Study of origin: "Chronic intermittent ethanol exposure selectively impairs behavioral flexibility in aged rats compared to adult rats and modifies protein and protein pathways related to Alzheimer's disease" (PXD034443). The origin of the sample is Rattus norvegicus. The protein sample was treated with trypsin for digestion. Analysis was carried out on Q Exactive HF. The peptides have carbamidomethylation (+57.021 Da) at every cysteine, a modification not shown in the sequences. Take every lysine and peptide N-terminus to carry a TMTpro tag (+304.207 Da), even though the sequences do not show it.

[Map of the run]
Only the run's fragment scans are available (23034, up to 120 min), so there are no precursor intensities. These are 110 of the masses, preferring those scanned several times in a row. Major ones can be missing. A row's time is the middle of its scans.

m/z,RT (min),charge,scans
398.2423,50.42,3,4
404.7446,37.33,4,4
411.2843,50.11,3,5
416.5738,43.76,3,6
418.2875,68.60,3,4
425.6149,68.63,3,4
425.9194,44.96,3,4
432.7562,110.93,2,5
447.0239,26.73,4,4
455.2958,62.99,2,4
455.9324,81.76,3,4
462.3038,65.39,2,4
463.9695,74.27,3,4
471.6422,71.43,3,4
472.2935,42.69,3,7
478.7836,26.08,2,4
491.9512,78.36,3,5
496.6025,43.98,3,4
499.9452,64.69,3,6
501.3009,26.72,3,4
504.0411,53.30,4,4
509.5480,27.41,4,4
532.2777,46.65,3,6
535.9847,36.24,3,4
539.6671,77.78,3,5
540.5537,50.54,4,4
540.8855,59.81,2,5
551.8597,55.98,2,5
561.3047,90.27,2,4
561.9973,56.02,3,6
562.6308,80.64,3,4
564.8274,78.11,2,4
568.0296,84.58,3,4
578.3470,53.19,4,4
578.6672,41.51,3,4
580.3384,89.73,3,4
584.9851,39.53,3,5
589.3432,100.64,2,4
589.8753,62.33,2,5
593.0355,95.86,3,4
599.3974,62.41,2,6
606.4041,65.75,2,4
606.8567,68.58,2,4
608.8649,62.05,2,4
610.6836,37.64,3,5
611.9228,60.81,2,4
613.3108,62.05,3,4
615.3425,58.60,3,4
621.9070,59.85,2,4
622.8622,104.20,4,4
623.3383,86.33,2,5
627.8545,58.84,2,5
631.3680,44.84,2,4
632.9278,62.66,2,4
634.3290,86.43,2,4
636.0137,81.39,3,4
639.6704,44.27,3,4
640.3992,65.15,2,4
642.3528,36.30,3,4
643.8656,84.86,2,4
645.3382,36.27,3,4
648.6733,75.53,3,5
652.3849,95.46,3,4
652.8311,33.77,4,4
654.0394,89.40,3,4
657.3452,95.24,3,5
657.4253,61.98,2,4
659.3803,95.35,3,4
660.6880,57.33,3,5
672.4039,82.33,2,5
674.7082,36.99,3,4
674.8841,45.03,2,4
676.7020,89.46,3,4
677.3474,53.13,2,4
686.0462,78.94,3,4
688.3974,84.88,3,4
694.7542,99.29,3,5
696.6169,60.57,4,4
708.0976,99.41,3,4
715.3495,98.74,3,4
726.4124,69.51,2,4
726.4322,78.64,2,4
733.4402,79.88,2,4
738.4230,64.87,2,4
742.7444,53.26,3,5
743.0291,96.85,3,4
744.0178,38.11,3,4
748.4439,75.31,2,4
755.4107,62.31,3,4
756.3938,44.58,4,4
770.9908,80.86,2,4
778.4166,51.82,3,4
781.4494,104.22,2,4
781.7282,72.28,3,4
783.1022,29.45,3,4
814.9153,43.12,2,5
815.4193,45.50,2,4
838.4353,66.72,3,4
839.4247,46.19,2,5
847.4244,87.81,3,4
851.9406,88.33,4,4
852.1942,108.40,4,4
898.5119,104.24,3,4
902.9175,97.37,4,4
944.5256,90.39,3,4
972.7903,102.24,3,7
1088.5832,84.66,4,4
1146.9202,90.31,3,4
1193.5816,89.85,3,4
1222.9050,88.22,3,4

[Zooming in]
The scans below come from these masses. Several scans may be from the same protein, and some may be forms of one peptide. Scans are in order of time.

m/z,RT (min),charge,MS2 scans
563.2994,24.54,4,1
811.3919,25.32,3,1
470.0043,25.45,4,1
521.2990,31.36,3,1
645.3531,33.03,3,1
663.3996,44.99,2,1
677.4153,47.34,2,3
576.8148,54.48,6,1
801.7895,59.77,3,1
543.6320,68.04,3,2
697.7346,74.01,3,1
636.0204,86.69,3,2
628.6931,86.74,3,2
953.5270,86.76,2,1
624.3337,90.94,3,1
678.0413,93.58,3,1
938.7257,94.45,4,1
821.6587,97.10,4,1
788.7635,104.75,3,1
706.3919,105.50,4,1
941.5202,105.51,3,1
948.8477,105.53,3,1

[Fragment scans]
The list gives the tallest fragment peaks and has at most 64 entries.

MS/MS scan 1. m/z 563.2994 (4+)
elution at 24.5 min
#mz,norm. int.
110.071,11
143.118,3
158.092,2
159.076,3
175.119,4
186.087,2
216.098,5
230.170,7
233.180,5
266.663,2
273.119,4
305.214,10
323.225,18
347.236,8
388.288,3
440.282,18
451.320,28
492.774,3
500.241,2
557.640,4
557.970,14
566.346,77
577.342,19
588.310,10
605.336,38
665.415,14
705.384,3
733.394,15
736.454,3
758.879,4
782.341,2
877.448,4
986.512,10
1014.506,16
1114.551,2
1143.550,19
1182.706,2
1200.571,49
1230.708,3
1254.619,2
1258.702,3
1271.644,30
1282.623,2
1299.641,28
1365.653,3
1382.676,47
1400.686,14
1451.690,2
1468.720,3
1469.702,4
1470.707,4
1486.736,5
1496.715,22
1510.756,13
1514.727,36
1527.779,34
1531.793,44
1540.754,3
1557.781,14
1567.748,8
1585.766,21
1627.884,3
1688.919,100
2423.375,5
Peak labels: 451.32 -> y1 +K, 566.35 -> y2 +D, 665.42 -> y3 +V, 736.45 -> y4 +A, 605.34 -> b2 +YH, 733.39 -> b3 +Q, 877.45 -> b5 +SG, 1014.51 -> b6 +H, 1143.55 -> b7 +E, 1200.57 -> b8 +G, 1299.64 -> b9 +V, 1400.69 -> b10 +T, 1514.73 -> b11 +N, 1585.77 -> b12 +A, 1282.62 -> b9-NH3, 1382.68 -> b10-H2O, 1496.72 -> b11-H2O, 1567.75 -> b12-H2O, 440.28 -> a1, 577.34 -> a2, 986.51 -> a6, 1271.64 -> a9, 1486.74 -> a11, 1557.78 -> a12, 158.09 -> internal NA-CO, 186.09 -> internal NA, 216.10 -> internal QS, 273.12 -> internal QSG, 110.07 -> immonium H, 305.21 -> intact tag
Rank 1: YHQSGHEGVTNAVDK
Estimated confidence: 0.99
Source protein: CD151 antigen (Cd151, Q9QZA6)

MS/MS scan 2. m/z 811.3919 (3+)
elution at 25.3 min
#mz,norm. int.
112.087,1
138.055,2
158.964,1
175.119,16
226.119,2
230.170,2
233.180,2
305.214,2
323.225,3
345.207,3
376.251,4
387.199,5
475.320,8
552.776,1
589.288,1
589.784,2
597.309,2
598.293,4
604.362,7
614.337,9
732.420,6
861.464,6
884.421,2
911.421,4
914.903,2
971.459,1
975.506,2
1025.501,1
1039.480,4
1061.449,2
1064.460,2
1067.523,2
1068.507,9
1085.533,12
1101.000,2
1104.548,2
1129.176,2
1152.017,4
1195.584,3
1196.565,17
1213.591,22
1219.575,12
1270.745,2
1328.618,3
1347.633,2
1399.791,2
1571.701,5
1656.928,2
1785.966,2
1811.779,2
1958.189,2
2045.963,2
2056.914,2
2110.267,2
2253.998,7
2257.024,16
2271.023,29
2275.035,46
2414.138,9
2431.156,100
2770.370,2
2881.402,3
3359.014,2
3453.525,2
Peak labels: 175.12 -> y1 +R, 387.20 -> y3 +PD, 614.34 -> y5 +AR, 1085.53 -> y10, 1213.59 -> y11 +Q, 1328.62 -> y12 +D, 1571.70 -> y14 +NE, 914.90 -> y16(2+) +QE, 2056.91 -> y18 +VE, 376.25 -> b1 +A, 475.32 -> b2 +V, 604.36 -> b3 +E, 732.42 -> b4 +Q, 861.46 -> b5 +E, 975.51 -> b6 +N, 1104.55 -> b7 +E, 1219.58 -> b8 +D, 1347.63 -> b9 +Q, 2045.96 -> b16, 597.31 -> y5-NH3, 884.42 -> y8-NH3, 971.46 -> y9-NH3, 1067.52 -> y10-H2O, 1068.51 -> y10-NH3, 1195.58 -> y11-H2O, 1196.57 -> y11-NH3, 598.29 -> y11-H2O(2+), 1811.78 -> y16-NH3, 112.09 -> immonium R-NH3, 305.21 -> intact tag
Rank 1: AVEQENEDQPSSAEARPDR
Estimated confidence: 0.99
Source protein: Zinc finger, DBF-type containing 2 (Zdbf2, D4A582)

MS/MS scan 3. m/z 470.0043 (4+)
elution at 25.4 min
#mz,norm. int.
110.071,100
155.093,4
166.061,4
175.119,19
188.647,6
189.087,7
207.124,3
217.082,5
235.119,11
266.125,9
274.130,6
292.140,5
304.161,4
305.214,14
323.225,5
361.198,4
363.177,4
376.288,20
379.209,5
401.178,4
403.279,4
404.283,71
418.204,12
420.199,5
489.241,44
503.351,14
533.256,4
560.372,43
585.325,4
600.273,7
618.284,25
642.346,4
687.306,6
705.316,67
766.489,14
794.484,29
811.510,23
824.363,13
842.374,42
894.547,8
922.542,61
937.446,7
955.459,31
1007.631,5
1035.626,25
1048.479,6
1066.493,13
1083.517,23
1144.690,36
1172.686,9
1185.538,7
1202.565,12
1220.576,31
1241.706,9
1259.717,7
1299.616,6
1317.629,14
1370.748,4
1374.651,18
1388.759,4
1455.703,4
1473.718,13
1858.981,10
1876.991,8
Peak labels: 175.12 -> y1 +R, 304.16 -> y2 +E, 418.20 -> y3 +N, 489.24 -> y4 +A, 618.28 -> y5 +E, 705.32 -> y6 +S, 842.37 -> y7 +H, 955.46 -> y8 +L, 1083.52 -> y9 +Q, 1220.58 -> y10 +H, 1317.63 -> y11 +P, 1374.65 -> y12 +G, 1473.72 -> y13 +V, 404.28 -> b1 +V, 503.35 -> b2 +V, 560.37 -> b3 +G, 794.48 -> b5 +PH, 922.54 -> b6 +Q, 1035.63 -> b7 +L, 1172.69 -> b8 +H, 1259.72 -> b9 +S, 1388.76 -> b10 +E, 401.18 -> y3-NH3, 600.27 -> y5-H2O, 687.31 -> y6-H2O, 824.36 -> y7-H2O, 937.45 -> y8-H2O, 1066.49 -> y9-NH3, 533.26 -> y9-H2O(2+), 1202.57 -> y10-H2O, 1299.62 -> y11-H2O, 1455.70 -> y13-H2O, 1241.71 -> b9-H2O, 1370.75 -> b10-H2O, 376.29 -> a1, 766.49 -> a5, 894.55 -> a6, 1007.63 -> a7, 1144.69 -> a8, 1876.99 -> prec, 189.09 -> internal SE-CO, 207.12 -> internal PH-CO, 217.08 -> internal SE, 235.12 -> internal PH, 266.13 -> internal HQ, 292.14 -> internal GPH, 363.18 -> internal PHQ, 379.21 -> internal HQL, 420.20 -> internal GPHQ, 110.07 -> immonium H, 305.21 -> intact tag
Rank 1: VVGPHQLHSEANER
Estimated confidence: 0.99
Source protein: Uncharacterized protein RGD1309188_predicted (Timm29, A6JNT6)

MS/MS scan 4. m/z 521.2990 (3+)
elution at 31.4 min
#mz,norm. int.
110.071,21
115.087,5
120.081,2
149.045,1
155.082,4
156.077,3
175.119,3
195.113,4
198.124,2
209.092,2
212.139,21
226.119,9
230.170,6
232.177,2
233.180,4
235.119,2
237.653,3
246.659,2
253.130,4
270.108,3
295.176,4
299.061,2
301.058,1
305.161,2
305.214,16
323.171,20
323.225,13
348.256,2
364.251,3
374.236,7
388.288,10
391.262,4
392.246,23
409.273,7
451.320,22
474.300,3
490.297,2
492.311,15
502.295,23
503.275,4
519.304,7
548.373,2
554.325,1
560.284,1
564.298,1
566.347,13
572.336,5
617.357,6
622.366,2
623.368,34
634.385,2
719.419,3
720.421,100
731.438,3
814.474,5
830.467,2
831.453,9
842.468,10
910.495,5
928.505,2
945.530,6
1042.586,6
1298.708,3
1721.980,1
Peak labels: 451.32 -> y1 +K, 566.35 -> y2 +D, 623.37 -> y3 +G, 720.42 -> y4 +P, 945.53 -> y6 +PQ, 1042.59 -> y7 +P, 392.25 -> b1 +S, 617.36 -> b3 +QP, 842.47 -> b5 +PQ, 830.47 -> y5-H2O, 831.45 -> y5-NH3, 928.51 -> y6-NH3, 502.30 -> b2-H2O, 503.28 -> b2-NH3, 364.25 -> a1, 492.31 -> a2, 814.47 -> a5, 155.08 -> internal PG, 195.11 -> internal PP, 198.12 -> internal QP-CO, 226.12 -> internal QP, 270.11 -> internal PGD, 323.17 -> internal QPP, 305.21 -> intact tag
Rank 1: SQPPQPGDK
Estimated confidence: 0.99
Source protein: Disheveled-associated activator of morphogenesis 1 (Daam1, A0A8I6GM04)

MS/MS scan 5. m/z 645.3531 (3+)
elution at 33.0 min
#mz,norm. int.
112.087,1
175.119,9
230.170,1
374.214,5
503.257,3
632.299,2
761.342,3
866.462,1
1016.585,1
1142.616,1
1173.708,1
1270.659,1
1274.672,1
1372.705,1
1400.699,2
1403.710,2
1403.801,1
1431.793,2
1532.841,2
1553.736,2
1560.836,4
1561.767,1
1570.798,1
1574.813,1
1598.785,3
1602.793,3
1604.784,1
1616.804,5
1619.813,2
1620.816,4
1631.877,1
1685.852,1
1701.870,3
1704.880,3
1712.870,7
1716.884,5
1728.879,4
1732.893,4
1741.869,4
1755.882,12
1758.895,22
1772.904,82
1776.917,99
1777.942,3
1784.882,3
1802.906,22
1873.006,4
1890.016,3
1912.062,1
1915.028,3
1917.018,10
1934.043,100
Peak labels: 175.12 -> y1 +R, 374.21 -> y3 +AQ, 503.26 -> y4 +E, 632.30 -> y5 +E, 761.34 -> y6 +E, 1173.71 -> b5, 1431.79 -> b7 +EE, 1560.84 -> b8 +E, 1631.88 -> b9 +A, 1403.80 -> a7, 1532.84 -> a8, 1934.04 -> prec, 112.09 -> immonium R-NH3
Rank 1: KLTAEEEEAQR with a sodium ion in place of a proton (+21.982 Da); the site is not settled
Estimated confidence: 0.40
Source protein: Sodium/calcium exchanger 2 (Slc8a2, P48768), if the peptide is right

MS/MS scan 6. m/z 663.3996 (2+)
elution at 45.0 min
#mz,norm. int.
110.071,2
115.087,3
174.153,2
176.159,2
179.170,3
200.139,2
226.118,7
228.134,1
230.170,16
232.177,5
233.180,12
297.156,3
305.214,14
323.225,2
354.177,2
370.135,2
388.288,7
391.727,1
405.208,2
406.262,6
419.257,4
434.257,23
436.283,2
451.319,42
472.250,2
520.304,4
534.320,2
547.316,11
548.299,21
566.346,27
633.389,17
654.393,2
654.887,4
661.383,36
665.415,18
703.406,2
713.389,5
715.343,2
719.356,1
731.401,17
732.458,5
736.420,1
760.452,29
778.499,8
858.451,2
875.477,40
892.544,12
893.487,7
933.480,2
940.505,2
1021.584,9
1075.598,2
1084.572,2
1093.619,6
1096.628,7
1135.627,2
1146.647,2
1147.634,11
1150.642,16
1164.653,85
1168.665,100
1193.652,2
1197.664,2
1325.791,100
Peak labels: nothing assigned
Rank 1: no reliable match

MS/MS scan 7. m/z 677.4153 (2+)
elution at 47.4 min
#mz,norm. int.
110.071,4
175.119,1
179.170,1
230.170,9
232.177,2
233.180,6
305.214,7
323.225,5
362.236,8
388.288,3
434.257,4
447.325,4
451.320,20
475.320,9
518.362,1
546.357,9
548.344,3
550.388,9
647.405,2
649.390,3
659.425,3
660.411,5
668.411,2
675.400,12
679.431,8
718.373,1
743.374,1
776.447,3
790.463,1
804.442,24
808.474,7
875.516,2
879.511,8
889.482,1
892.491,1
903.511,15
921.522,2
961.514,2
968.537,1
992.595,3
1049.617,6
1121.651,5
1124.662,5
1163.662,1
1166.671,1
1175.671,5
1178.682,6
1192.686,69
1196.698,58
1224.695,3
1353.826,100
Peak labels: 451.32 -> y1 +K, 550.39 -> y2 +V, 679.43 -> y3 +E, 808.47 -> y4 +E, 879.51 -> y5 +A, 992.60 -> y6 +L, 362.24 -> b1 +G, 475.32 -> b2 +L, 546.36 -> b3 +A, 675.40 -> b4 +E, 804.44 -> b5 +E, 903.51 -> b6 +V, 790.46 -> y4-H2O, 447.33 -> a2, 518.36 -> a3, 647.41 -> a4, 776.45 -> a5, 875.52 -> a6, 668.41 -> prec-H2O(2+), 1353.83 -> prec, 305.21 -> intact tag
Rank 1: GLAEEVK
Estimated confidence: 0.99
Source protein: Potassium channel tetramerization domain containing 4 (Kctd4, D3ZXL9)

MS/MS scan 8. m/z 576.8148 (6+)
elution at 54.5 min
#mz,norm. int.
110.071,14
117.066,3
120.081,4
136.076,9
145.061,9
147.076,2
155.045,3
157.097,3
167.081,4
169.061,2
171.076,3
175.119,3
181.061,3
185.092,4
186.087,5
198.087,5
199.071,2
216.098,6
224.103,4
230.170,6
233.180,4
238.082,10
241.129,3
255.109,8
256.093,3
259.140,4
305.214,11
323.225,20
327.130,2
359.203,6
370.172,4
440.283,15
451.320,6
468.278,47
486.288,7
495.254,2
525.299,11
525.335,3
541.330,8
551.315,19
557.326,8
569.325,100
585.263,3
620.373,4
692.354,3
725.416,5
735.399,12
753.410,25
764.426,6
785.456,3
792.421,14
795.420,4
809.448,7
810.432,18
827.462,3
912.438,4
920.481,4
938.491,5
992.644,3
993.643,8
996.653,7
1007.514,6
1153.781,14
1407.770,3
Peak labels: nothing assigned
Rank 1: no peptide assigned

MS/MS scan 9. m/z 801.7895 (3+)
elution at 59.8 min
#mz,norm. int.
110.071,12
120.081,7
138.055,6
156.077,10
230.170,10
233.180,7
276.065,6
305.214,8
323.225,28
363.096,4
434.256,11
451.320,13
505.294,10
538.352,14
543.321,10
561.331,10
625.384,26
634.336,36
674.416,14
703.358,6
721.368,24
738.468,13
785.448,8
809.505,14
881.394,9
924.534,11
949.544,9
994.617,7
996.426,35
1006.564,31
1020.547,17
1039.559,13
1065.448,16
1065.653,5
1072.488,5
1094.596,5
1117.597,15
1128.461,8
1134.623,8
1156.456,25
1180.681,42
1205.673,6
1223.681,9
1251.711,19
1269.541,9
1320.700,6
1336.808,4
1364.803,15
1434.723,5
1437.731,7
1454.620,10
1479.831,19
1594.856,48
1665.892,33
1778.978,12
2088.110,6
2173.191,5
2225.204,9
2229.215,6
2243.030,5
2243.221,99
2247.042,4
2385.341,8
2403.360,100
Peak labels: 451.32 -> y1 +K, 538.35 -> y2 +S, 625.38 -> y3 +S, 738.47 -> y4 +L, 809.51 -> y5 +A, 924.53 -> y6 +D, 1039.56 -> y7 +D, 1223.68 -> y9 +AI, 994.62 -> b3 +QKE, 1065.65 -> b4 +A, 1180.68 -> b5 +D, 1251.71 -> b6 +A, 1364.80 -> b7 +I, 1479.83 -> b8 +D, 1594.86 -> b9 +D, 1665.89 -> b10 +A, 1778.98 -> b11 +L, 1134.62 -> y8-H2O, 1205.67 -> y9-H2O, 1320.70 -> y10-H2O, 1336.81 -> a7, 2403.36 -> prec, 305.21 -> intact tag
Rank 1: QKEADAIDDALSSK
Estimated confidence: 0.99
Source protein: Disheveled-associated activator of morphogenesis 1 (Daam1, A0A8I6GM04)

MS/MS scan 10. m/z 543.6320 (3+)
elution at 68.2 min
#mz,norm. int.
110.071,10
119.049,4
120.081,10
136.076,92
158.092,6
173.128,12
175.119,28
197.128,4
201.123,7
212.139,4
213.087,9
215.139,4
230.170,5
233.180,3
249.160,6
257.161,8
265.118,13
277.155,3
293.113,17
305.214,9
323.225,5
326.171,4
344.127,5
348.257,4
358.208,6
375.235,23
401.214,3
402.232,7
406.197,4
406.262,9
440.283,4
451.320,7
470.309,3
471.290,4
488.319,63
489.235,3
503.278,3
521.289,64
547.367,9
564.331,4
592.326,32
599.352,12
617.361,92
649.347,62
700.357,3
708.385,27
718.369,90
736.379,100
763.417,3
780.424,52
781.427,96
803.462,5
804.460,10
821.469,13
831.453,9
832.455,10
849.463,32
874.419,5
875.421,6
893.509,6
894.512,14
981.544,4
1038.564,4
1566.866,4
Peak labels: 175.12 -> y1 +R, 375.24 -> y3 +TV, 488.32 -> y4 +L, 617.36 -> y5 +E, 780.42 -> y6 +Y, 893.51 -> y7 +L, 406.26 -> b1 +T, 521.29 -> b2 +D, 592.33 -> b3 +A, 649.35 -> b4 +G, 736.38 -> b5 +S, 849.46 -> b6 +L, 158.09 -> y1-NH3, 257.16 -> y2-NH3, 358.21 -> y3-NH3, 470.31 -> y4-H2O, 471.29 -> y4-NH3, 599.35 -> y5-H2O, 503.28 -> b2-H2O, 718.37 -> b5-H2O, 831.45 -> b6-H2O, 564.33 -> a3, 708.39 -> a5, 821.47 -> a6, 173.13 -> internal SL-CO, 197.13 -> internal LT-H2O, 201.12 -> internal SL, 215.14 -> internal LT, 249.16 -> internal LY-CO, 265.12 -> internal YE-CO, 277.16 -> internal LY, 293.11 -> internal YE, 406.20 -> internal LYE, 136.08 -> immonium Y, 305.21 -> intact tag
Rank 1: TDAGSLYELTVR
Estimated confidence: 0.99
Source protein: F-box protein 2 (Fbxo2, A0A8I6A9Y7)

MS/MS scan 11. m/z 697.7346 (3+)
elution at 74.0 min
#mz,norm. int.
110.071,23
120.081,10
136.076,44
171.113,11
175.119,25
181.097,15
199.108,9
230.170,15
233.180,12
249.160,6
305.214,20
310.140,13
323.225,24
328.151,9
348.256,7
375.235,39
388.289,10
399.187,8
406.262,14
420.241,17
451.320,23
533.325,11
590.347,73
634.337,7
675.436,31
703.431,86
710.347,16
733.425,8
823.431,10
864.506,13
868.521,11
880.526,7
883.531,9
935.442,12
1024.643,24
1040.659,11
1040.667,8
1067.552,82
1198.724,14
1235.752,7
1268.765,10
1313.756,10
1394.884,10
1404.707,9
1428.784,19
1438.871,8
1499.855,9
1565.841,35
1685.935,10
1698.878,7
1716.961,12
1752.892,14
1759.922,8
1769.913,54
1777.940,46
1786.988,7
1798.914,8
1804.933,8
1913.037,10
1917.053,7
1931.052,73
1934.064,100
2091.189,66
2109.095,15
Peak labels: 175.12 -> y1 +R, 375.24 -> y3 +SL, 710.35 -> y6 +GYD, 823.43 -> y7 +I, 1067.55 -> y9 +PF, 1499.86 -> y10 +K, 1685.94 -> y11 +W, 406.26 -> b1 +T, 1024.64 -> b3 +WK, 1268.77 -> b5 +PF, 1438.87 -> b7 +IG, 1716.96 -> b9 +YD, 2091.19 -> prec, 120.08 -> immonium F, 136.08 -> immonium Y, 305.21 -> intact tag
Rank 1: TWKPFIGYDSLR
Estimated confidence: 0.99
Source protein: DDHD domain containing 1 (Ddhd1, A0A8I5ZSB2)

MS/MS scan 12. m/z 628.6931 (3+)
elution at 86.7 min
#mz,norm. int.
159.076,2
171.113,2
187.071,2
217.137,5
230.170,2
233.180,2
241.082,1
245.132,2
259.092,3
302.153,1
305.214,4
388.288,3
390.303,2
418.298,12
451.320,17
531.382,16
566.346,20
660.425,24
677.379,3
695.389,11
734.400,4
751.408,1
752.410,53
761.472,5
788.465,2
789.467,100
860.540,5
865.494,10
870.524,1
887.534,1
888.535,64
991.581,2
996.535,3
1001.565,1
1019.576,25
Peak labels: 451.32 -> y1 +K, 566.35 -> y2 +D, 695.39 -> y3 +E, 752.41 -> y4 +G, 865.49 -> y5 +I, 996.54 -> y6 +M, 418.30 -> b1 +L, 531.38 -> b2 +I, 660.43 -> b3 +E, 789.47 -> b4 +E, 888.54 -> b5 +V, 1019.58 -> b6 +M, 677.38 -> y3-H2O, 734.40 -> y4-H2O, 870.52 -> b5-H2O, 1001.57 -> b6-H2O, 390.30 -> a1, 761.47 -> a4, 860.54 -> a5, 991.58 -> a6, 159.08 -> internal GE-CO, 171.11 -> internal IG, 187.07 -> internal GE, 217.14 -> internal MI-CO, 241.08 -> internal EE-H2O, 245.13 -> internal MI, 259.09 -> internal EE, 302.15 -> internal MIG, 305.21 -> intact tag
Rank 1: LIEEVMIGEDK
Estimated confidence: 0.99
Source protein: T-complex protein 1 subunit beta (Cct2, Q5XIM9)

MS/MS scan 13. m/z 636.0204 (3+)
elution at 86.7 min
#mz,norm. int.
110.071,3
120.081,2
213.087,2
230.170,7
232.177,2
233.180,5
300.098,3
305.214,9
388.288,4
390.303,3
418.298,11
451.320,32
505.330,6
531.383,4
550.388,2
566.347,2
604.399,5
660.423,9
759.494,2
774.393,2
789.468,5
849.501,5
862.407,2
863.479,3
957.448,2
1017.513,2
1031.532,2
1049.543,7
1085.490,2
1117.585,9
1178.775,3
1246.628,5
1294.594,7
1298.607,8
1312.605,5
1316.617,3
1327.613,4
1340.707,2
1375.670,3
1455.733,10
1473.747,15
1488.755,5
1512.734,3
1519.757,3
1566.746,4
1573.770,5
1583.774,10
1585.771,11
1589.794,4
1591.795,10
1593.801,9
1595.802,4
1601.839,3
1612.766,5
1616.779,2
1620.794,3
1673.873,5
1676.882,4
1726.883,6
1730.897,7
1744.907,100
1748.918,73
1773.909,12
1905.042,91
Relative to scan 12, the neutral mass is about 21.98 Da heavier. The peaks in common include scan 12's b1, b2, b3, b4, y1 and y2. Shifted by that mass: scan 12's y4 to 774.39.
Peak labels: 451.32 -> y1 +K, 566.35 -> y2 +D, 774.39 -> y4 +GE[+21.9819], 1117.59 -> y7 +VMI, 1246.63 -> y8 +E, 1375.67 -> y9 +E, 1488.76 -> y10 +I, 418.30 -> b1 +L, 531.38 -> b2 +I, 660.42 -> b3 +E, 789.47 -> b4 +E, 1340.71 -> b9, 1455.73 -> b10 +D, 390.30 -> a1, 305.21 -> intact tag
Rank 1: LIEEVMIGEDK plus a sodium ion in place of a proton (+21.982 Da), site not determined
Estimated confidence: 0.90
Source protein: T-complex protein 1 subunit beta (Cct2, Q5XIM9)

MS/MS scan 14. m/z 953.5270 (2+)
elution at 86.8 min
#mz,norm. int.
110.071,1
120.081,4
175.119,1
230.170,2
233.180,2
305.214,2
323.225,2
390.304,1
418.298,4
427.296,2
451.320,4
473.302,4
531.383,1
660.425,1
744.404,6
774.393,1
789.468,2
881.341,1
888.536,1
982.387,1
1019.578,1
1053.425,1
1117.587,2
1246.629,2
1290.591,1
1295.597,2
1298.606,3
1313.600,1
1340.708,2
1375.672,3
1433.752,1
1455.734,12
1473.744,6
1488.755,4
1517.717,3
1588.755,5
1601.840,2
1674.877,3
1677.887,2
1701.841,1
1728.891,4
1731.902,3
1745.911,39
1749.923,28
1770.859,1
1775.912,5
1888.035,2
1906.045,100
The same neutral mass as scan 13, in a different charge state and at about the same time. Shared peaks include scan 13's b9, b10, y1, y4, y7, y8, y9 and y10.
Peak labels: 451.32 -> y1 +K, 774.39 -> y4 +GE[+21.9819]D, 1117.59 -> y7 +VMI, 1246.63 -> y8 +E, 1375.67 -> y9 +E, 1488.76 -> y10 +I, 418.30 -> b1 +L, 531.38 -> b2 +I, 660.43 -> b3 +E, 789.47 -> b4 +E, 888.54 -> b5 +V, 1019.58 -> b6 +M, 1340.71 -> b9 +IGE[+21.9819], 1455.73 -> b10 +D, 390.30 -> a1, 1906.05 -> prec, 305.21 -> intact tag
Rank 1: LIEEVMIGEDK with a sodium ion in place of a proton (+21.982 Da) (unlocalised)
Estimated confidence: 0.90
Source protein: T-complex protein 1 subunit beta (Cct2, Q5XIM9)

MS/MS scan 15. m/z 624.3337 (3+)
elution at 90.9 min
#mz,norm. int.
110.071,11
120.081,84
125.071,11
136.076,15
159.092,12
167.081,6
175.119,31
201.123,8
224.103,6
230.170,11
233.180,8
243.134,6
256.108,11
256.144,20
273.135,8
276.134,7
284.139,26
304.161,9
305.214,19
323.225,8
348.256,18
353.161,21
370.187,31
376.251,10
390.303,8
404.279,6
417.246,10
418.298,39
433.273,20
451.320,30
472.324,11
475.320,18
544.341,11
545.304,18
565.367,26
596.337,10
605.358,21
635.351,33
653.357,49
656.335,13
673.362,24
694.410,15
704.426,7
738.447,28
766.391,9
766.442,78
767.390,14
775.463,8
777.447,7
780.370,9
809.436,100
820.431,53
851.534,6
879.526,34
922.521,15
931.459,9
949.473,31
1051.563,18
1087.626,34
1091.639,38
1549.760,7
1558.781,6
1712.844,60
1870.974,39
Peak labels: 175.12 -> y1 +R, 304.16 -> y2 +E, 417.25 -> y3 +L, 545.30 -> y4 +Q, 673.36 -> y5 +Q, 820.43 -> y6 +F, 949.47 -> y7 +E, 418.30 -> b1 +L, 565.37 -> b2 +F, 694.41 -> b3 +E, 809.44 -> b4 +D, 922.52 -> b5 +L, 1051.56 -> b6 +E, 656.34 -> y5-NH3, 931.46 -> y7-H2O, 390.30 -> a1, 120.08 -> immonium F, 305.21 -> intact tag
Rank 1: LFEDLEFQQLER
Estimated confidence: 0.99
Source protein: Pleckstrin homology-like domain, family B, member 1 (Phldb1, A0ABK0LXJ5)

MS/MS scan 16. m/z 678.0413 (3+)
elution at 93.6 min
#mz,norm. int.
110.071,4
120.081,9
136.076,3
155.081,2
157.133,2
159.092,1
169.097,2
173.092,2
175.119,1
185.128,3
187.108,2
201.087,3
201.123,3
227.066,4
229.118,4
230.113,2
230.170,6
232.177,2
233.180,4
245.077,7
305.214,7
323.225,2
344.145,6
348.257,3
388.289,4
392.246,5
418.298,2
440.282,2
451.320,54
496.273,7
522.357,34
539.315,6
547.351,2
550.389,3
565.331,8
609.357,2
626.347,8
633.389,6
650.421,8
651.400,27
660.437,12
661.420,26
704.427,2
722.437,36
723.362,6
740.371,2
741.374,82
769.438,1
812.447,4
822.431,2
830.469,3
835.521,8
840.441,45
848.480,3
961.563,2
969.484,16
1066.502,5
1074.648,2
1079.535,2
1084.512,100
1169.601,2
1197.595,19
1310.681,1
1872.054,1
Peak labels: 451.32 -> y1 +K, 522.36 -> y2 +A, 651.40 -> y3 +E, 722.44 -> y4 +A, 835.52 -> y5 +L, 392.25 -> b1 +S, 539.32 -> b2 +F, 626.35 -> b3 +S, 741.37 -> b4 +D, 840.44 -> b5 +V, 969.48 -> b6 +E, 1084.51 -> b7 +D, 1197.60 -> b8 +L, 1310.68 -> b9 +L, 633.39 -> y3-H2O, 704.43 -> y4-H2O, 723.36 -> b4-H2O, 822.43 -> b5-H2O, 1066.50 -> b7-H2O, 812.45 -> a5, 1169.60 -> a8, 157.13 -> internal LA-CO, 173.09 -> internal AE-CO, 185.13 -> internal LA, 201.09 -> internal AE, 201.12 -> internal VE-CO, 227.07 -> internal ED-H2O, 229.12 -> internal VE, 245.08 -> internal ED, 344.15 -> internal DVE, 120.08 -> immonium F, 305.21 -> intact tag
Rank 1: SFSDVEDLLAEAK
Estimated confidence: 0.99
Source protein: Disheveled-associated activator of morphogenesis 1 (Daam1, A0A8I6GM04)

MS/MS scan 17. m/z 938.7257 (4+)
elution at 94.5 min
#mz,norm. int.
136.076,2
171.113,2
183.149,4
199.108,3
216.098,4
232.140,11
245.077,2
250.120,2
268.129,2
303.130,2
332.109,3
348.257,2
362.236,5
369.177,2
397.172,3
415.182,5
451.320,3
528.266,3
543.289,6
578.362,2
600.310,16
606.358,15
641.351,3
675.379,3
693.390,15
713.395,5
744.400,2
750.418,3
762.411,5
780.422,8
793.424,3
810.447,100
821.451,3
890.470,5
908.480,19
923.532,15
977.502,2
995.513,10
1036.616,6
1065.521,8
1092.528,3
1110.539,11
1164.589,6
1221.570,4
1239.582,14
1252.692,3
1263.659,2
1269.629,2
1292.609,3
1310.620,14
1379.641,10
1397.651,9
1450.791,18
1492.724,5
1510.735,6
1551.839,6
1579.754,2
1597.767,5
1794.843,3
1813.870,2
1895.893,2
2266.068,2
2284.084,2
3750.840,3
Peak labels: 232.14 -> y2 +GR, 543.29 -> y5 +PVD, 600.31 -> y6 +G, 713.40 -> y7 +L, 810.45 -> y8 +P, 923.53 -> y9 +L, 1036.62 -> y10 +L, 1252.69 -> y12 +SE, 1450.79 -> y14 +PT, 1551.84 -> y15 +T, 362.24 -> b1 +G, 606.36 -> b3 +PF, 693.39 -> b4 +S, 780.42 -> b5 +S, 908.48 -> b6 +Q, 995.51 -> b7 +S, 1110.54 -> b8 +D, 1239.58 -> b9 +E, 1310.62 -> b10 +A, 1397.65 -> b11 +S, 1510.74 -> b12 +L, 1597.77 -> b13 +S, 793.42 -> y8-NH3, 675.38 -> b4-H2O, 762.41 -> b5-H2O, 890.47 -> b6-H2O, 977.50 -> b7-H2O, 1092.53 -> b8-H2O, 1221.57 -> b9-H2O, 1292.61 -> b10-H2O, 1379.64 -> b11-H2O, 1492.72 -> b12-H2O, 1579.75 -> b13-H2O, 1794.84 -> b15-H2O, 1895.89 -> b16-H2O, 2284.08 -> b20-H2O, 578.36 -> a3, 171.11 -> internal LG, 199.11 -> internal TP, 216.10 -> internal SQ, 245.08 -> internal DE, 303.13 -> internal SSQ, 332.11 -> internal SDE, 369.18 -> internal GPVD, 415.18 -> internal PTSE, 528.27 -> internal PTSEL, 641.35 -> internal PTSELL
Rank 1: GPFSSQSDEASLSNTTSSITPTSELLPLGPVDGR
Estimated confidence: 0.99
Source protein: Pleckstrin homology domain-containing family G member 5 (Plekhg5, Q6RFZ7)

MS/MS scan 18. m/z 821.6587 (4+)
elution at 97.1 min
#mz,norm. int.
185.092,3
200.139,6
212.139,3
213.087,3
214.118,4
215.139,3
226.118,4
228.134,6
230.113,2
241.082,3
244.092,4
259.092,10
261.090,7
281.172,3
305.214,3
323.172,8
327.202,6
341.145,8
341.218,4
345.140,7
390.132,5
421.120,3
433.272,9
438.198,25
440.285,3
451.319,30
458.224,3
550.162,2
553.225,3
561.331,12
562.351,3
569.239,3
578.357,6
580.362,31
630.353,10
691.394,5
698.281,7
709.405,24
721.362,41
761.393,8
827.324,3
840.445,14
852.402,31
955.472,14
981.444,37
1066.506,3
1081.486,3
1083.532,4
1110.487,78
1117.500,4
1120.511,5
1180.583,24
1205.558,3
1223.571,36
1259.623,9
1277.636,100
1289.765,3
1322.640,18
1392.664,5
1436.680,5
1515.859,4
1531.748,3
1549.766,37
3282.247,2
Peak labels: 451.32 -> y1 +K, 580.36 -> y2 +E, 709.41 -> y3 +E, 840.45 -> y4 +M, 955.47 -> y5 +D, 1083.53 -> y6 +Q, 1180.58 -> y7 +P, 1277.64 -> y8 +P, 1392.66 -> y9 +D, 433.27 -> b1 +Q, 561.33 -> b2 +Q, 721.36 -> b3 +C, 852.40 -> b4 +M, 981.44 -> b5 +E, 1110.49 -> b6 +E, 1223.57 -> b7 +L, 1322.64 -> b8 +V, 1436.68 -> b9 +N, 1549.77 -> b10 +L, 562.35 -> y2-H2O, 691.39 -> y3-H2O, 1066.51 -> y6-NH3, 1259.62 -> y8-H2O, 1205.56 -> b7-H2O, 1531.75 -> b10-H2O, 185.09 -> internal DP-CO, 200.14 -> internal NL-CO, 213.09 -> internal DP, 214.12 -> internal VN, 215.14 -> internal IT, 226.12 -> internal PQ, 228.13 -> internal NL, 230.11 -> internal TQ, 241.08 -> internal EE-H2O, 244.09 -> internal QD, 259.09 -> internal EE, 261.09 -> internal ME, 323.17 -> internal PPQ, 327.20 -> internal LVN, 341.15 -> internal QDP, 341.22 -> internal NLI, 345.14 -> internal TQD, 390.13 -> internal MEE, 421.12 -> internal CME, 438.20 -> internal QDPP, 440.29 -> internal LVNL, 458.22 -> internal ITQD, 550.16 -> internal CMEE, 569.24 -> internal PPQDM, 698.28 -> internal PPQDME, 305.21 -> intact tag
Rank 1: QQCMEELVNLITQDPPQDMEEK
Estimated confidence: 0.99
Source protein: Protein phosphatase 6, regulatory subunit 2 (Ppp6r2, A0A0G2JV49)

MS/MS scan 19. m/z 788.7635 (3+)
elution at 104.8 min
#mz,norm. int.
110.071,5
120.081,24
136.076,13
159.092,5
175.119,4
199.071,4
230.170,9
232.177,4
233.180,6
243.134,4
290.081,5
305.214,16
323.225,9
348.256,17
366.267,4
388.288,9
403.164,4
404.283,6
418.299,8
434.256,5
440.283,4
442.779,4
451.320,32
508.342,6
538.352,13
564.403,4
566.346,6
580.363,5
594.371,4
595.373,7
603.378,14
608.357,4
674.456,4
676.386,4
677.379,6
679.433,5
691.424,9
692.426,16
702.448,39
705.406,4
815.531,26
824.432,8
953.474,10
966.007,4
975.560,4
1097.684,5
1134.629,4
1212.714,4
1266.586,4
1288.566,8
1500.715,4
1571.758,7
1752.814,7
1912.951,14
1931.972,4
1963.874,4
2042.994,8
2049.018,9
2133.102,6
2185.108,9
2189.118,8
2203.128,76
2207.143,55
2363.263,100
Peak labels: nothing assigned
Rank 1: unknown

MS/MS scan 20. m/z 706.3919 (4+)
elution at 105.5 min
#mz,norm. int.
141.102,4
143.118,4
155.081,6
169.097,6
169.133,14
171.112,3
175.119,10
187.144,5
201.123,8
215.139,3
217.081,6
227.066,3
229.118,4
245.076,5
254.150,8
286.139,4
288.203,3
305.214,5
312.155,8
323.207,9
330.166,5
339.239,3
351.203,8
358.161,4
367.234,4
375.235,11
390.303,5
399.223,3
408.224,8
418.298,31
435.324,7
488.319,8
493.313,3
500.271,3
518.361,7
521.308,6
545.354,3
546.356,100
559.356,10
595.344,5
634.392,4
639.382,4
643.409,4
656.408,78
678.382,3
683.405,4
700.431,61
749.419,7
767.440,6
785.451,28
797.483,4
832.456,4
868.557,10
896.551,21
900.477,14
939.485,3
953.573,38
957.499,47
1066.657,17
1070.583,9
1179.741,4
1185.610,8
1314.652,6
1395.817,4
Peak labels: 175.12 -> y1 +R, 288.20 -> y2 +L, 375.24 -> y3 +S, 488.32 -> y4 +L, 559.36 -> y5 +A, 656.41 -> y6 +P, 785.45 -> y7 +E, 900.48 -> y8 +D, 957.50 -> y9 +G, 1070.58 -> y10 +L, 1185.61 -> y11 +D, 1314.65 -> y12 +E, 418.30 -> b1 +L, 546.36 -> b2 +Q, 643.41 -> b3 +P, 700.43 -> b4 +G, 797.48 -> b5 +P, 896.55 -> b6 +V, 953.57 -> b7 +G, 1066.66 -> b8 +L, 1179.74 -> b9 +L, 1395.82 -> b11 +DT, 639.38 -> y6-NH3, 767.44 -> y7-H2O, 939.49 -> y9-H2O, 683.41 -> b4-NH3, 390.30 -> a1, 518.36 -> a2, 868.56 -> a6, 141.10 -> internal PA-CO, 143.12 -> internal GL-CO, 155.08 -> internal PG, 169.10 -> internal PA, 171.11 -> internal GL, 187.14 -> internal TI-CO, 201.12 -> internal LS, 215.14 -> internal TI, 217.08 -> internal DT, 227.07 -> internal ED-H2O, 229.12 -> internal LD, 245.08 -> internal ED, 254.15 -> internal GPV, 286.14 -> internal DLG, 312.16 -> internal LDT-H2O, 330.17 -> internal LDT, 351.20 -> internal PGPV, 358.16 -> internal IED, 367.23 -> internal PVGL, 399.22 -> internal GLLD, 408.22 -> internal PGPVG, 521.31 -> internal PGPVGL, 595.34 -> internal PVGLLD, 305.21 -> intact tag
Rank 1: LQPGPVGLLDTIEDLGDEPALSLR
Estimated confidence: 0.99
Source protein: Receptor expression-enhancing protein (Reep2, Q0VGJ9)

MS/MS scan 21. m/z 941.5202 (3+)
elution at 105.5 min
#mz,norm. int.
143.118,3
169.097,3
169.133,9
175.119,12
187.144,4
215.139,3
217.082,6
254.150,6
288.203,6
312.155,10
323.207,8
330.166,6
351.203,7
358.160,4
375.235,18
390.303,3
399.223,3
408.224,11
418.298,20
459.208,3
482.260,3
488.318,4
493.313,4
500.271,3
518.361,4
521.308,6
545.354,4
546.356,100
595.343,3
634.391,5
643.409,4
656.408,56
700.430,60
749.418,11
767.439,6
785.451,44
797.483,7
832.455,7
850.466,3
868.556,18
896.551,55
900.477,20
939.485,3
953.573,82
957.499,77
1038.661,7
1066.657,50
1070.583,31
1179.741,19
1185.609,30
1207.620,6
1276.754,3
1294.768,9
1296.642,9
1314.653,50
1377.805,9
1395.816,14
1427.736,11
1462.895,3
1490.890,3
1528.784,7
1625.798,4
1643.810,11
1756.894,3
Same neutral mass as scan 20, at another charge and at about the same time. The peaks in common include that scan's y4, y6, y7, y8, y9, y10, y11 and y12.
Peak labels: 175.12 -> y1 +R, 288.20 -> y2 +L, 375.24 -> y3 +S, 488.32 -> y4 +L, 656.41 -> y6 +PA, 785.45 -> y7 +E, 900.48 -> y8 +D, 957.50 -> y9 +G, 1070.58 -> y10 +L, 1185.61 -> y11 +D, 1314.65 -> y12 +E, 1427.74 -> y13 +I, 1528.78 -> y14 +T, 1643.81 -> y15 +D, 1756.89 -> y16 +L, 418.30 -> b1 +L, 546.36 -> b2 +Q, 643.41 -> b3 +P, 700.43 -> b4 +G, 797.48 -> b5 +P, 896.55 -> b6 +V, 953.57 -> b7 +G, 1066.66 -> b8 +L, 1179.74 -> b9 +L, 1294.77 -> b10 +D, 1395.82 -> b11 +T, 767.44 -> y7-H2O, 939.49 -> y9-H2O, 1296.64 -> y12-H2O, 1625.80 -> y15-H2O, 1276.75 -> b10-H2O, 1377.81 -> b11-H2O, 1490.89 -> b12-H2O, 390.30 -> a1, 518.36 -> a2, 868.56 -> a6, 1038.66 -> a8, 169.10 -> internal PA, 187.14 -> internal TI-CO, 215.14 -> internal TI, 217.08 -> internal DT, 254.15 -> internal GPV, 312.16 -> internal LDT-H2O, 330.17 -> internal LDT, 351.20 -> internal PGPV, 358.16 -> internal IED, 399.22 -> internal GLLD, 408.22 -> internal PGPVG, 459.21 -> internal DTIE, 521.31 -> internal PGPVGL, 595.34 -> internal PVGLLD
Rank 1: LQPGPVGLLDTIEDLGDEPALSLR
Estimated confidence: 0.99
Source protein: Receptor expression-enhancing protein (Reep2, Q0VGJ9)

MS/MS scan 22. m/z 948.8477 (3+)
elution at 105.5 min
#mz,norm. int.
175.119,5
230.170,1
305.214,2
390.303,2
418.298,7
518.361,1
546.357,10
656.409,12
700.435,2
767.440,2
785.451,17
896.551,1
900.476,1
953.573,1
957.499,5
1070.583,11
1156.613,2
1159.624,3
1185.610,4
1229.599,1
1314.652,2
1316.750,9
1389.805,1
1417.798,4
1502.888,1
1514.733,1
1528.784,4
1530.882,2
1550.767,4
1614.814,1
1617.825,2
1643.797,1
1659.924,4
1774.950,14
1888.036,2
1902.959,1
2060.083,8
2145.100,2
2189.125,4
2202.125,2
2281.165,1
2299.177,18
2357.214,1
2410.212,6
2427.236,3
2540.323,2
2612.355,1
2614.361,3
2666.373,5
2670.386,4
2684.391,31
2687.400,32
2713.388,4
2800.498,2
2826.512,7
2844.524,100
Compared with scan 21, the neutral mass is about 21.98 Da heavier. Shared peaks include scan 21's y6, y7, y8, y9, y10, y11, y12 and y14. Shifted by that mass: that scan's b10 to 1316.75, b11 to 1417.80.
Peak labels: 175.12 -> y1 +R, 656.41 -> y6, 785.45 -> y7 +E, 900.48 -> y8 +D, 957.50 -> y9 +G, 1070.58 -> y10 +L, 1185.61 -> y11 +D, 1314.65 -> y12 +E, 1528.78 -> y14 +TI, 2145.10 -> y20, 2202.13 -> y21 +G, 2299.18 -> y22 +P, 2427.24 -> y23 +Q, 418.30 -> b1 +L, 546.36 -> b2 +Q, 700.44 -> b4 +PG, 896.55 -> b6 +PV, 953.57 -> b7 +G, 1316.75 -> b10 +LLD[+21.9819], 1417.80 -> b11 +T, 1530.88 -> b12 +I, 1659.92 -> b13 +E, 1774.95 -> b14 +D, 1888.04 -> b15 +L, 2060.08 -> b17 +GD, 2189.13 -> b18 +E, 2357.21 -> b20 +PA, 767.44 -> y7-H2O, 2281.17 -> y22-H2O, 2410.21 -> y23-NH3, 2540.32 -> b22-NH3, 390.30 -> a1, 518.36 -> a2, 1389.81 -> a11, 1502.89 -> a12, 2844.52 -> prec, 305.21 -> intact tag
Rank 1: LQPGPVGLLDTIEDLGDEPALSLR and a sodium ion in place of a proton (+21.982 Da), position not fixed by the fragments
Estimated confidence: 0.90
Source protein: Receptor expression-enhancing protein (Reep2, Q0VGJ9)

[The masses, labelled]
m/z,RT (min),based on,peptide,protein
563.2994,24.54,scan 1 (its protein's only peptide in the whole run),YHQSGHEGVTNAVDK,Cd151 (rests on one peptide)
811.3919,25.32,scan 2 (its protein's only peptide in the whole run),AVEQENEDQPSSAEARPDR,Zdbf2 (rests on one peptide)
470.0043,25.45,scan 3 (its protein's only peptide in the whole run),VVGPHQLHSEANER,Timm29 (rests on one peptide)
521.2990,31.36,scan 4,SQPPQPGDK,Daam1
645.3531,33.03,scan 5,"KLTAEEEEAQR and a sodium ion in place of a proton (+21.982 Da), position not fixed by the fragments (only a guess)","Slc8a2, if the peptide is right"
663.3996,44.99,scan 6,no label,-
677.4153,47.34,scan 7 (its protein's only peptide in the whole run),GLAEEVK,Kctd4 (rests on one peptide)
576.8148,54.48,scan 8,no label,-
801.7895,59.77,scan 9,QKEADAIDDALSSK,Daam1
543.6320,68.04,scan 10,TDAGSLYELTVR,Fbxo2
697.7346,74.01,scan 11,TWKPFIGYDSLR,Ddhd1
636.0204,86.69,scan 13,"LIEEVMIGEDK plus a sodium ion in place of a proton (+21.982 Da), site not determined",Cct2
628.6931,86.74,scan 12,LIEEVMIGEDK,Cct2
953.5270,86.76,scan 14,LIEEVMIGEDK with a sodium ion in place of a proton (+21.982 Da) (unlocalised),Cct2
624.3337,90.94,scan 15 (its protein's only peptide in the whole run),LFEDLEFQQLER,Phldb1 (rests on one peptide)
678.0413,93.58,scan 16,SFSDVEDLLAEAK,Daam1
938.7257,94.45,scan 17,GPFSSQSDEASLSNTTSSITPTSELLPLGPVDGR,Plekhg5
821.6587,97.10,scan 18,QQCMEELVNLITQDPPQDMEEK,Ppp6r2
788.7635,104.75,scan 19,no label,-
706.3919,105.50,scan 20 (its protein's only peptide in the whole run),LQPGPVGLLDTIEDLGDEPALSLR,Reep2 (rests on one peptide)
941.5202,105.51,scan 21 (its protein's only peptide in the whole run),LQPGPVGLLDTIEDLGDEPALSLR,Reep2 (rests on one peptide)
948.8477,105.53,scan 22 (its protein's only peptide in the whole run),LQPGPVGLLDTIEDLGDEPALSLR with a sodium ion in place of a proton (+21.982 Da); the site is not settled,Reep2 (rests on one peptide)

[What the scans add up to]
- Scans 4, 9 and 16: 3 peptides of Disheveled-associated activator of morphogenesis 1 (Daam1, A0A8I6GM04). These scans cover residues 666-679, 915-923 and 938-950 of its 1078 residues.